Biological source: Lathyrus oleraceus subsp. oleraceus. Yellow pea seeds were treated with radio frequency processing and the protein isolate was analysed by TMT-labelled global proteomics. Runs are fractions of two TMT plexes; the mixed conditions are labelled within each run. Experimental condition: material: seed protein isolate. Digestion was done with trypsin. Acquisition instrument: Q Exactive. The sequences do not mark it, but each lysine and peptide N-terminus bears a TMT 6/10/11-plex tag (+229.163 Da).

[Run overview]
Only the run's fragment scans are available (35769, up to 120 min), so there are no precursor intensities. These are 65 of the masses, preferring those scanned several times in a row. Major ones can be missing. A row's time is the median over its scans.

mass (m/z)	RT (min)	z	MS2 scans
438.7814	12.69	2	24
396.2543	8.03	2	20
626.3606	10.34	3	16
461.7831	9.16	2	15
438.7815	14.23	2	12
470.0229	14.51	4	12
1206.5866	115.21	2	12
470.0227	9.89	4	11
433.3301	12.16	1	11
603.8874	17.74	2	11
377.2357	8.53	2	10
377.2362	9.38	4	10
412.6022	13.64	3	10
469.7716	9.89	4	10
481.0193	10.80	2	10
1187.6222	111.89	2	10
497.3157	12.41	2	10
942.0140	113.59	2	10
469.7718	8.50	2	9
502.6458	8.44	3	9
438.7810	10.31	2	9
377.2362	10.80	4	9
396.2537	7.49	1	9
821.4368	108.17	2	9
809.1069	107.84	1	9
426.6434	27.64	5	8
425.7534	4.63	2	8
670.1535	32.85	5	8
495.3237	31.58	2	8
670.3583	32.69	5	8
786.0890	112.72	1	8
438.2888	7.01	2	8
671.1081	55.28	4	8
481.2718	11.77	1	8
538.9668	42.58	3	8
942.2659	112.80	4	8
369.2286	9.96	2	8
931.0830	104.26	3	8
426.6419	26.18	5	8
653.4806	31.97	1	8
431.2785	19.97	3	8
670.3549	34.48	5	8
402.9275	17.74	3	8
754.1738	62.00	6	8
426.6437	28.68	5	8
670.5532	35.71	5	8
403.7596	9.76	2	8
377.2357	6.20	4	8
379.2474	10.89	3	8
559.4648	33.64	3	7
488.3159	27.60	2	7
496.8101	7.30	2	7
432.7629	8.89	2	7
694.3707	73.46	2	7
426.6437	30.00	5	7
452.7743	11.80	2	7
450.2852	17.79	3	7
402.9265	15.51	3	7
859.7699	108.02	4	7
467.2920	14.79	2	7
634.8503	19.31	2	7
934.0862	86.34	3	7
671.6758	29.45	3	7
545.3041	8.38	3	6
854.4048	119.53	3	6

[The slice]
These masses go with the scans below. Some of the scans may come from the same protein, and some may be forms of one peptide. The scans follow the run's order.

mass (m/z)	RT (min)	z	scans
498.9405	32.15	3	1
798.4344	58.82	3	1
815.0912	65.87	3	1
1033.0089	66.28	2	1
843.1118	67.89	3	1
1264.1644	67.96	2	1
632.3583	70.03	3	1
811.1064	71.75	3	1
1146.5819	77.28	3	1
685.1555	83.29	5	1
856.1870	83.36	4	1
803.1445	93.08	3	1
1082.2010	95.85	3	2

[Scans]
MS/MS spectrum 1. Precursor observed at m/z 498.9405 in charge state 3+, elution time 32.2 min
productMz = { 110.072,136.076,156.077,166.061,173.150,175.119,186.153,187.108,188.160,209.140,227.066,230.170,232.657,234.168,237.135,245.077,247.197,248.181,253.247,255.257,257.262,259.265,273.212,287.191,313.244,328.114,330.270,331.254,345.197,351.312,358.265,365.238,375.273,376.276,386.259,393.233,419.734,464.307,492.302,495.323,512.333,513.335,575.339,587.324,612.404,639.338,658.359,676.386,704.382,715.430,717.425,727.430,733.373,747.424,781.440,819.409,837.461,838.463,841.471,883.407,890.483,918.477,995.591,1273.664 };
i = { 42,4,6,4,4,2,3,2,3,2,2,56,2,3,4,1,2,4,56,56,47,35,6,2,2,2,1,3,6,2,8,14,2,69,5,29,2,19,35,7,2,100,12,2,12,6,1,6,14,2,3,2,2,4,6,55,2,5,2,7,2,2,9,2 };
Fragment annotation: y2 at 513.335; y1 at 376.276; whole tag at 230.170; b5-64 at 819.409; immonium H at 110.072; b2 at 492.302; b1 at 393.233; a2 at 464.307; a1 at 365.238; b4-64 at 704.382; b3-64 at 575.339; y3 at 612.404; y1-18 at 358.265; b5 at 883.407; y2-18 at 495.323; b3 at 639.338; y5-18 at 838.463; internal-VH at 237.135; immonium Y at 136.076; y5-18^2 at 419.734; b6-64 at 918.477; internal-VH-28 at 209.140; internal-ED-18 at 227.066; y4 at 727.430; internal-ED at 245.077
Interpretation: YVM[+15.9949]EDVHK [99%]

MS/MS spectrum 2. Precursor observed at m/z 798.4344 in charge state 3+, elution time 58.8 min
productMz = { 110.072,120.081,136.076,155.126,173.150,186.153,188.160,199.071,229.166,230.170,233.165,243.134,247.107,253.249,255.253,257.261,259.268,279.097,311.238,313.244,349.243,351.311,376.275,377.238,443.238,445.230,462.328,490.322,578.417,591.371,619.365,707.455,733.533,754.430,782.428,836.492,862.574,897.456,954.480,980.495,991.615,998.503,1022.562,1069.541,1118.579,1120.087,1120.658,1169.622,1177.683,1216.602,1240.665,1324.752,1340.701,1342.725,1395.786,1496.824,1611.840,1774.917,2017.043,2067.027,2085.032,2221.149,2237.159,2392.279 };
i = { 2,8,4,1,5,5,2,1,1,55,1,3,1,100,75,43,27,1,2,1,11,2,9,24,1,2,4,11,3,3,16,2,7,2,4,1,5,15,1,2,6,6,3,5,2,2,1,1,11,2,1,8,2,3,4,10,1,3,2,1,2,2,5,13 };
Fragment annotation: no assignments
Interpretation: no confident match

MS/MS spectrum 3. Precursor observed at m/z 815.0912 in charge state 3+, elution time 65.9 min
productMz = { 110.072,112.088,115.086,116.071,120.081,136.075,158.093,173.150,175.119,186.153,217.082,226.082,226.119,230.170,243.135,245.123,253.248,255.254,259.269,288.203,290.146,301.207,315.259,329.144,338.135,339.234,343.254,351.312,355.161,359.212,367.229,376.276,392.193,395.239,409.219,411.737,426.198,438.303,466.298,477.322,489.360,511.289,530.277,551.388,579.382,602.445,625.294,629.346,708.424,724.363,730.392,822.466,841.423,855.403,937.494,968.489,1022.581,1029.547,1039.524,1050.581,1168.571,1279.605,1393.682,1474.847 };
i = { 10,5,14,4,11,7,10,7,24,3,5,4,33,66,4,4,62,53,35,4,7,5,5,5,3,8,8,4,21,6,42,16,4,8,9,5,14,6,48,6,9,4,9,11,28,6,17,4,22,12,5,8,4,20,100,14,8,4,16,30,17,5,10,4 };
Fragment annotation: b6 at 937.494; whole tag at 230.170; b2 at 466.298; b1 at 367.229; internal-PQ at 226.119; b7 at 1050.581; b3 at 579.382; y1 at 175.119; b4 at 708.424; internal-PQE at 355.161; y7 at 855.403; y10 at 1168.571; y5 at 625.294; y9 at 1039.524; y8 at 968.489; internal-PQEA at 426.198; y6 at 724.363; a3 at 551.388; immonium F at 120.081; y1-17 at 158.093; y12 at 1393.682; immonium H at 110.072; y3 at 409.219; a7 at 1022.581; b5 at 822.466; a1 at 339.234; a2 at 438.303; immonium R-17 at 112.088; internal-SE at 217.082; y11-17 at 1279.605; internal-QEA at 329.144; b5^2 at 411.737; y3-17 at 392.193; y2-17 at 245.123; internal-IE at 243.135; b9-18^2 at 629.346
Interpretation: HVIENDLPQEALMVSEFSR [99%]

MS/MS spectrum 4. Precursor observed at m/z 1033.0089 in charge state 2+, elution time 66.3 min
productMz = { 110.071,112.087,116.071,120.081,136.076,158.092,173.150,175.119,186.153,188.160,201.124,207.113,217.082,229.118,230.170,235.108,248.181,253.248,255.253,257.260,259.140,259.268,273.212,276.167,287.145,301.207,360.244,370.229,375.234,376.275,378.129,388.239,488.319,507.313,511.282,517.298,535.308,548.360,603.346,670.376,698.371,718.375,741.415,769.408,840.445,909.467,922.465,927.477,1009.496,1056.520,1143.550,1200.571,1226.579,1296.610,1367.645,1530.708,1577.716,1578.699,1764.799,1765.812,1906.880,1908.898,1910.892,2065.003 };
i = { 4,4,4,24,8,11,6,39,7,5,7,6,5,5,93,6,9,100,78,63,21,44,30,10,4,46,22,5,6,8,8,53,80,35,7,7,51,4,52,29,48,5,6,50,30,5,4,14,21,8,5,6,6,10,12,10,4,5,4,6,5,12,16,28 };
Fragment annotation: whole tag at 230.170; y4 at 488.319; b2 at 388.239; y5 at 603.346; b3 at 535.308; b5 at 769.408; b4 at 698.371; b1 at 301.207; y1 at 175.119; a3 at 507.313; b6 at 840.445; a1 at 273.212; a4 at 670.376; precursor at 2065.003; immonium F at 120.081; a2 at 360.244; y9 at 1009.496; y2-17 at 259.140; b7 at 927.477; y13 at 1367.645; y1-17 at 158.092; y14 at 1530.708; y2 at 276.167; y12 at 1296.610; internal-FDD at 378.129; immonium Y at 136.076; b8 at 1056.520; b3-18 at 517.298; internal-VT at 201.124; b10 at 1200.571; internal-SF at 235.108; y3 at 375.234; a5 at 741.415; y16 isotope at 1765.812; internal-SF-28 at 207.113; internal-DL at 229.118; b9 at 1143.550; y6 at 718.375; internal-SE at 217.082; b7-18 at 909.467; b2-18 at 370.229; immonium R-17 at 112.087; y8 at 922.465; y16 at 1764.799
Interpretation: ASFYAASESGFDDLVTR [99%]

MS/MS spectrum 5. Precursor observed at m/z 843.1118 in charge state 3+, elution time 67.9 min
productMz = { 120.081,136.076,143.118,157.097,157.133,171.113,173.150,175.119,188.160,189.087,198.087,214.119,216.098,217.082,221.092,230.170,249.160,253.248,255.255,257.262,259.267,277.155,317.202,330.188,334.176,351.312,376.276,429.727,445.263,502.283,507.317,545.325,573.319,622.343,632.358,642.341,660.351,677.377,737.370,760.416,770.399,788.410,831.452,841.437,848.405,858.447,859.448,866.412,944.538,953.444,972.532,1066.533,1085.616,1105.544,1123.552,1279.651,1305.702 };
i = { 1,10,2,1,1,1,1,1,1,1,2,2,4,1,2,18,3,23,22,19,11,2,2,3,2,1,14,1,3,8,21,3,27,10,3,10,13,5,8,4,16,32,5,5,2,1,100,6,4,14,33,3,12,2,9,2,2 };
Fragment annotation: b7 at 859.448; b8 at 972.532; b6 at 788.410; b4 at 573.319; y2 at 507.317; whole tag at 230.170; b6-18 at 770.399; y1 at 376.276; y6 at 953.444; b5 at 660.351; b9 at 1085.616; immonium Y at 136.076; b5-18 at 642.341; y3 at 622.343; y8 at 1123.552; y4 at 737.370; b3 at 502.283; y5 at 866.412; b7-18 at 841.437; a7 at 831.452; a6 at 760.416; internal-SQ at 216.098; a8 at 944.538; internal-LY-28 at 249.160; b2 at 445.263; a4 at 545.325; a5 at 632.358; y7 at 1066.533; internal-LYG at 334.176; internal-SQ-18 at 198.087; internal-LY at 277.155; y10 at 1279.651; internal-YG at 221.092; b11 at 1305.702; internal-GL-28 at 143.118; internal-GVG at 214.119; y5-18 at 848.405; b1 at 317.202; y8-18 at 1105.544; internal-SE at 217.082; internal-GV at 157.097; internal-SE-28 at 189.087; internal-GL at 171.113
Interpretation: SQGASQAILYGVGLSEDDMK [99%]

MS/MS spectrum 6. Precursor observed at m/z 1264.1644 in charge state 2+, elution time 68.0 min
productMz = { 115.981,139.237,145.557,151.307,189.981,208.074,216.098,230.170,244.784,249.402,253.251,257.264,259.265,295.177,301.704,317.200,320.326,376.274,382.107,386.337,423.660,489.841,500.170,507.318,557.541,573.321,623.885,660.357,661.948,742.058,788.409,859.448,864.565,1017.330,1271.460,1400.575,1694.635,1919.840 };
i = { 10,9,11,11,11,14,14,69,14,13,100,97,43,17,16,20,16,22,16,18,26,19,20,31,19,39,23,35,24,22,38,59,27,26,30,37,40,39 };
Same neutral mass as scan 5, at another charge and at about the same time. Recurring here: scan 5's b1, b4, b5, b6, b7, y1 and y2.
Fragment annotation: whole tag at 230.170; b7 at 859.448; b4 at 573.321; b6 at 788.409; b5 at 660.357; y2 at 507.318; y1 at 376.274; b1 at 317.200; internal-GAS at 216.098
Interpretation: SQGASQAILYGVGLSEDDMK [90%]

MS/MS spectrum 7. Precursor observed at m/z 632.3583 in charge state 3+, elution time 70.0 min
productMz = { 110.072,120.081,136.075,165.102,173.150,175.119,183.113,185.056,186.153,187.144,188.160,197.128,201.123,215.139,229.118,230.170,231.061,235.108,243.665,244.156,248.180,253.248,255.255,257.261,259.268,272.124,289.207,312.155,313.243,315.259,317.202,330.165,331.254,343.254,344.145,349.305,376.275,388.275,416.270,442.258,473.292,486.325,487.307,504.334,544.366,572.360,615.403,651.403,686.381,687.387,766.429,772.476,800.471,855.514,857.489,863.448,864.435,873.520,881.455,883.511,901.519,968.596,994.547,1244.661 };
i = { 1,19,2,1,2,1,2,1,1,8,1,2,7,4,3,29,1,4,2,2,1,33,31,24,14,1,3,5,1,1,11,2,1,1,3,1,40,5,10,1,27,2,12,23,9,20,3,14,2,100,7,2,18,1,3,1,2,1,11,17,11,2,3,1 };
Fragment annotation: b5 at 687.387; y1 at 376.275; whole tag at 230.170; b3 at 473.292; y2 at 504.334; b4 at 572.360; immonium F at 120.081; b6 at 800.471; b7-18 at 883.511; y3 at 651.403; y2-17 at 487.307; y5 at 881.455; b7 at 901.519; b1 at 317.202; b2 at 416.270; a4 at 544.366; internal-LT-28 at 187.144; y4 at 766.429; internal-DL-28 at 201.123; a2 at 388.275; internal-DLT-18 at 312.155; internal-LT at 215.139; internal-LDD at 344.145; y6 at 994.547; internal-DL at 229.118; a1 at 289.207; y2-18 at 486.325; internal-LT-18 at 197.128; internal-DLT at 330.165; a6 at 772.476; y2-17^2 at 244.156; y5-17 at 864.435; internal-DD at 231.061; y5-18 at 863.448; internal-GVD at 272.124; a7 at 873.520; b10 at 1244.661
Interpretation: SVGVDLTLDDFQK [99%]

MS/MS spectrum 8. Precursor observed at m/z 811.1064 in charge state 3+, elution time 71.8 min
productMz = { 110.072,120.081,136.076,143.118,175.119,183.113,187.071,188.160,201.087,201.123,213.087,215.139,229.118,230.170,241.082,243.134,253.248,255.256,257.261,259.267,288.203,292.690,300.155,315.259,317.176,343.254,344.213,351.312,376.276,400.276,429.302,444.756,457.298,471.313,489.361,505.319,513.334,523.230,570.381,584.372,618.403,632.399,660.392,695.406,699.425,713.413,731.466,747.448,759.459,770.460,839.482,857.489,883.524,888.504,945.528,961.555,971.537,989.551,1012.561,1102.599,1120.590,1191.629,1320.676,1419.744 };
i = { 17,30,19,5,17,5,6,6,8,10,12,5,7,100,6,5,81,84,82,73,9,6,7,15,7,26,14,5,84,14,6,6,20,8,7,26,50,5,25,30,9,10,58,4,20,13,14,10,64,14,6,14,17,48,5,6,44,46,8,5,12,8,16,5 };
Fragment annotation: whole tag at 230.170; y1 at 376.276; b5 at 759.459; b4 at 660.392; y2 at 513.334; b6 at 888.504; b7 at 989.551; b7-18 at 971.537; y3 at 584.372; b1 at 343.254; immonium Y at 136.076; y6 at 883.524; immonium H at 110.072; b10 at 1320.676; a1 at 315.259; b2 at 400.276; a5 at 731.466; y4 at 713.413; b8 at 1120.590; a4 at 632.399; internal-VE-28 at 201.123; y7 at 1012.561; b9 at 1191.629; internal-AE at 201.087; internal-VE at 229.118; internal-AEV at 300.155; internal-EG at 187.071; a7 at 961.555; y3^2 at 292.690; b11 at 1419.744; internal-LE at 243.134; internal-LE-28 at 215.139; y4-18 at 695.406
Interpretation: LGPYVETMAEVEGLEAHK [99%]

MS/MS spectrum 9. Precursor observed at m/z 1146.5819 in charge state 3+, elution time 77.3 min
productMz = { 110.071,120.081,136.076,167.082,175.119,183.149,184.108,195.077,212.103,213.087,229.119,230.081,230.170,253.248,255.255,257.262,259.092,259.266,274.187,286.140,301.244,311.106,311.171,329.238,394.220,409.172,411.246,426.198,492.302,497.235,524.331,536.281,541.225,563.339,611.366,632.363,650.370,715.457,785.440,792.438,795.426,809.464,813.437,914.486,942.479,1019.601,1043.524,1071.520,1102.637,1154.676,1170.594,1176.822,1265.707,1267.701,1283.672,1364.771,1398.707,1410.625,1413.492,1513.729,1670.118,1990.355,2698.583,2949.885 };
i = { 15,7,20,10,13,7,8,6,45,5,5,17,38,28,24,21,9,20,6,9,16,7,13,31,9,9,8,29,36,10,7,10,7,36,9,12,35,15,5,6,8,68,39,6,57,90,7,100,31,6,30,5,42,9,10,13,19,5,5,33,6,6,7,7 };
Fragment annotation: b7 at 1071.520; y9 at 1019.601; y7 at 809.464; b6 at 942.479; internal-PN at 212.103; y11-64 at 1265.707; b5 at 813.437; whole tag at 230.170; b2 at 492.302; b3 at 563.339; b4 at 650.370; b11 at 1513.729; b1 at 329.238; y10-64 at 1102.637; b8 at 1170.594; internal-DPNV at 426.198; immonium Y at 136.076; b10 at 1398.707; a1 at 301.244; immonium H at 110.071; y12-64 at 1364.771; internal-PNV at 311.171; y1 at 175.119; b4-18 at 632.363; internal-PNVDA at 497.235; internal-PTSLH at 536.281; b9 at 1283.672; internal-EE at 259.092; y5 at 611.366; internal-VDA at 286.140; y3-17 at 394.220; b5-18 at 795.426; y3 at 411.246; internal-PN-28 at 184.108; a7 at 1043.524; internal-YM[+15.9949] at 311.106; y4 at 524.331; a6 at 914.486; y7-17 at 792.438; y2 at 274.187; internal-DP at 213.087; a5 at 785.440; internal-EV at 229.119
Interpretation: VYASYEEVLDDPNVDAVYM[+15.9949]PLPTSLHVR [99%]

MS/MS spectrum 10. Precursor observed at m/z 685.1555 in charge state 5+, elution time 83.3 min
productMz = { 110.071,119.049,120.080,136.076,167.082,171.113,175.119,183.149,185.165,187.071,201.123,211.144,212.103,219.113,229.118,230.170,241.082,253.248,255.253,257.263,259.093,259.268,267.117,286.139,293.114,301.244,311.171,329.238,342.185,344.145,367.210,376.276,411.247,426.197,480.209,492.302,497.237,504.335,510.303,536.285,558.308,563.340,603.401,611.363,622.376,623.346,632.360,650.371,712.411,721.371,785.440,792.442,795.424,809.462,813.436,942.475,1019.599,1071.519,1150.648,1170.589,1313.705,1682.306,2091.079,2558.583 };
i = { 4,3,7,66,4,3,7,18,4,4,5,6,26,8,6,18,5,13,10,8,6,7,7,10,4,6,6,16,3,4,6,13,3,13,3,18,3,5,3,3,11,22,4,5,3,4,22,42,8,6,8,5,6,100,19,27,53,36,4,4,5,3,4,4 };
Relative to scan 9, this peptide measures about 15.98 Da lighter. Recurring here: that scan's b6, b7, b8, y1, y3, y5, y7 and y9.
Fragment annotation: y7 at 809.462; immonium Y at 136.076; y9 at 1019.599; b4 at 650.371; b7 at 1071.519; b6 at 942.475; internal-PN at 212.103; b4-18 at 632.360; b3 at 563.340; b5 at 813.436; whole tag at 230.170; b2 at 492.302; internal-PL-28 at 183.149; b1 at 329.238; internal-DPNV at 426.197; internal-VDA at 286.139; a5 at 785.440; y6 at 712.411; y1 at 175.119; a1 at 301.244; b5-18 at 795.424; internal-PL at 211.144; internal-EE at 259.093; internal-PNV at 311.171; internal-EV at 229.118; y7-17 at 792.442; y5 at 611.363; internal-EE-18 at 241.082; internal-SL at 201.123; y11 at 1313.705; y10 at 1150.648; immonium H at 110.071; internal-DA at 187.071; internal-YE at 293.114; internal-LDD at 344.145; b8 at 1170.589; y3 at 411.247; y9^2 at 510.303; internal-PTSLH at 536.285; internal-AV at 171.113; internal-PNVDA at 497.237; a4 at 622.376; internal-MPL at 342.185
Interpretation: VYASYEEVLDDPNVDAVYMPLPTSLHVR [90%]

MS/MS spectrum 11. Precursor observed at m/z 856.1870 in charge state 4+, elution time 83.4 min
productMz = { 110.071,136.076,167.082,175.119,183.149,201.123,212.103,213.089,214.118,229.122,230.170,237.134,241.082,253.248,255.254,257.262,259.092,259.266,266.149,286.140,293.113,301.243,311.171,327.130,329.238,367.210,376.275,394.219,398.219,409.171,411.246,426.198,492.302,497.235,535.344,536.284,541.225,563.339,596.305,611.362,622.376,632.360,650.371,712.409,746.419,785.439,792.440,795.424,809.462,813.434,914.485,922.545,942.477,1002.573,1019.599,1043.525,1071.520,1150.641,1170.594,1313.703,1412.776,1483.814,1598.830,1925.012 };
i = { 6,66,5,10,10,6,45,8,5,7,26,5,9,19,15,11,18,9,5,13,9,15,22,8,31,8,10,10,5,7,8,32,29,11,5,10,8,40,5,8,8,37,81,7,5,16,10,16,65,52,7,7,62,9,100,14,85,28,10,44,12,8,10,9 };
Same neutral mass as scan 10, at another charge and at about the same time. The peaks in common include that scan's y1, y3, y5, y6, y7, y9, y10 and y11.
Fragment annotation: y9 at 1019.599; b7 at 1071.520; b4 at 650.371; immonium Y at 136.076; y7 at 809.462; b6 at 942.477; b5 at 813.434; internal-PN at 212.103; y11 at 1313.703; b3 at 563.339; b4-18 at 632.360; internal-DPNV at 426.198; b1 at 329.238; b2 at 492.302; y10 at 1150.641; whole tag at 230.170; internal-PNV at 311.171; internal-EE at 259.092; b5-18 at 795.424; a5 at 785.439; a1 at 301.243; a7 at 1043.525; internal-VDA at 286.140; y12 at 1412.776; internal-PNVDA at 497.235; y1 at 175.119; internal-PTSLH at 536.284; y14 at 1598.830; y7-17 at 792.440; y3-17 at 394.219; b8 at 1170.594; internal-YE at 293.113; y9-17 at 1002.573; internal-EE-18 at 241.082; y3 at 411.246; y13 at 1483.814; internal-DPN at 327.130; y5 at 611.362; internal-DP at 213.089; a4 at 622.376; y6 at 712.409; y8 at 922.545; a6 at 914.485; immonium H at 110.071; internal-SL at 201.123; a3 at 535.344; internal-PNVDAV at 596.305; internal-HV at 237.134; internal-NV at 214.118
Interpretation: VYASYEEVLDDPNVDAVYMPLPTSLHVR [99%]

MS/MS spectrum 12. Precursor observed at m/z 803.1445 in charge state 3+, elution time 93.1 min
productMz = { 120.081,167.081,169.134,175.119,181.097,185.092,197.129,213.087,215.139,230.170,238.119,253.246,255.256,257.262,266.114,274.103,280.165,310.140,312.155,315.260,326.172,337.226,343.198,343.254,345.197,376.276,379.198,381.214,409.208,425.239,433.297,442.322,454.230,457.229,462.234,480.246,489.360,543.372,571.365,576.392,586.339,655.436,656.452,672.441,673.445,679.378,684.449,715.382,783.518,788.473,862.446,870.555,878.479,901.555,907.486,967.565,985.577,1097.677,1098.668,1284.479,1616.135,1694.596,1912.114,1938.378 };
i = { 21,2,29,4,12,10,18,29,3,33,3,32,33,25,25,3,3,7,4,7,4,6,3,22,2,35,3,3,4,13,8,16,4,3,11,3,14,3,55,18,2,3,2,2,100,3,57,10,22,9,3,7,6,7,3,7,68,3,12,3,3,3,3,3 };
Fragment annotation: y4 at 673.445; b7 at 985.577; b4 at 684.449; b3 at 571.365; y1 at 376.276; whole tag at 230.170; internal-PV-28 at 169.134; internal-PD at 213.087; b1 at 343.254; b5 at 783.518; internal-PV at 197.129; y3 at 576.392; b2 at 442.322; y2 at 489.360; internal-DPVL at 425.239; b8 at 1098.668; internal-PS at 185.092; y5 at 788.473; internal-PDP at 310.140; b7-18 at 967.565; a1 at 315.260; b6 at 870.555; y6 at 901.555; y4^2 at 337.226; internal-PDPV at 409.208; internal-DLP at 326.172; internal-DPV at 312.155; y8 at 1097.677; a3 at 543.372; y4-18 at 655.436; internal-PS-18 at 167.081; a4 at 656.452
Interpretation: IVELVSDLPDPVLDPSIK [99%]

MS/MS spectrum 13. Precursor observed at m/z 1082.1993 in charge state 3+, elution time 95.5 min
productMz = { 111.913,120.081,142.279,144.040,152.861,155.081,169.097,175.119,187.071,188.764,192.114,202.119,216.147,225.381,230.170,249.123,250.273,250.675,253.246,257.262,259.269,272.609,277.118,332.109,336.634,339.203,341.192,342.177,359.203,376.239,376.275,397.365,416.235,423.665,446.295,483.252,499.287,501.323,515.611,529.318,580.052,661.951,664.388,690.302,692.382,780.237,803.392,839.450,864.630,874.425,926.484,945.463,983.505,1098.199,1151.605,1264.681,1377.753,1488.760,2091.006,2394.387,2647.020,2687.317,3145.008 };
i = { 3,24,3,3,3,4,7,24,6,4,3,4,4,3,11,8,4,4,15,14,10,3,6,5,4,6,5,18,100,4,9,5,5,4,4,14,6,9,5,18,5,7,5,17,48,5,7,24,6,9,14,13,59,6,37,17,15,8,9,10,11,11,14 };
Fragment annotation: y3 at 359.203; b7 at 983.505; b4 at 692.382; b9 at 1151.605; immonium F at 120.081; y1 at 175.119; b5 at 839.450; y3-17 at 342.177; b3 at 529.318; b10 at 1264.681; y6 at 690.302; b11 at 1377.753; b6 at 926.484; y9 at 945.463; whole tag at 230.170; y8 at 874.425; a3 at 501.323; internal-FE-28 at 249.123; y7 at 803.392; internal-PA at 169.097; internal-FE at 277.118; internal-EG at 187.071; internal-GPAL at 339.203; a4 at 664.388; internal-SED at 332.109; b2 at 416.235; y3-18 at 341.192; internal-GP at 155.081
Interpretation: EGLYFSGPALIFEGEEAM[+15.9949]IAAISEDPSR [99%]

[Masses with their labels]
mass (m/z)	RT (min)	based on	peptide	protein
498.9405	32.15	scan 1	YVM[+15.9949]EDVHK	dihydroxy-acid dehydratase (A0A9D5BNY2)
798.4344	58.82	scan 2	unknown	-
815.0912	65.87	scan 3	HVIENDLPQEALMVSEFSR	Gfo/Idh/MocA-like oxidoreductase N-terminal domain-containing protein (A0A9D5GWY1)
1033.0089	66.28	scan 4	ASFYAASESGFDDLVTR	Gfo/Idh/MocA-like oxidoreductase N-terminal domain-containing protein (A0A9D5GWY1)
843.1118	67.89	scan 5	SQGASQAILYGVGLSEDDMK	dihydroxy-acid dehydratase (A0A9D5BNY2)
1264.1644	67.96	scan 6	SQGASQAILYGVGLSEDDMK	dihydroxy-acid dehydratase (A0A9D5BNY2)
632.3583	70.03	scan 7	SVGVDLTLDDFQK	dihydroxy-acid dehydratase (A0A9D5BNY2)
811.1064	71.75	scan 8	LGPYVETMAEVEGLEAHK	Histidinol dehydrogenase, chloroplastic (A0A9D5BNL5)
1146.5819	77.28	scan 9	VYASYEEVLDDPNVDAVYM[+15.9949]PLPTSLHVR	Gfo/Idh/MocA-like oxidoreductase N-terminal domain-containing protein (A0A9D5GWY1)
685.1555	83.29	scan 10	VYASYEEVLDDPNVDAVYMPLPTSLHVR	Gfo/Idh/MocA-like oxidoreductase N-terminal domain-containing protein (A0A9D5GWY1)
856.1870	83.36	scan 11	VYASYEEVLDDPNVDAVYMPLPTSLHVR	Gfo/Idh/MocA-like oxidoreductase N-terminal domain-containing protein (A0A9D5GWY1)
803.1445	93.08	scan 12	IVELVSDLPDPVLDPSIK	Histidinol dehydrogenase, chloroplastic (A0A9D5BNL5)
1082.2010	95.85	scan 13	EGLYFSGPALIFEGEEAM[+15.9949]IAAISEDPSR	dihydroxy-acid dehydratase (A0A9D5BNY2)

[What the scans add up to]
- Scans 1, 5, 6, 7 and 13: 4 peptides of dihydroxy-acid dehydratase (KIW84_014941, A0A9D5BNY2). These scans cover residues 84-103, 353-365, 382-389 and 468-495 of its 627 residues.
- Scans 3, 4, 9, 10 and 11: 3 peptides of Gfo/Idh/MocA-like oxidoreductase N-terminal domain-containing protein (KIW84_012615, A0A9D5GWY1). These scans cover residues 59-86, 274-290 and 298-316 of its 361 residues.
- Scans 8 and 12: 2 peptides of Histidinol dehydrogenase, chloroplastic (KIW84_014580, A0A9D5BNL5). These scans cover residues 108-125 and 448-465 of its 482 residues.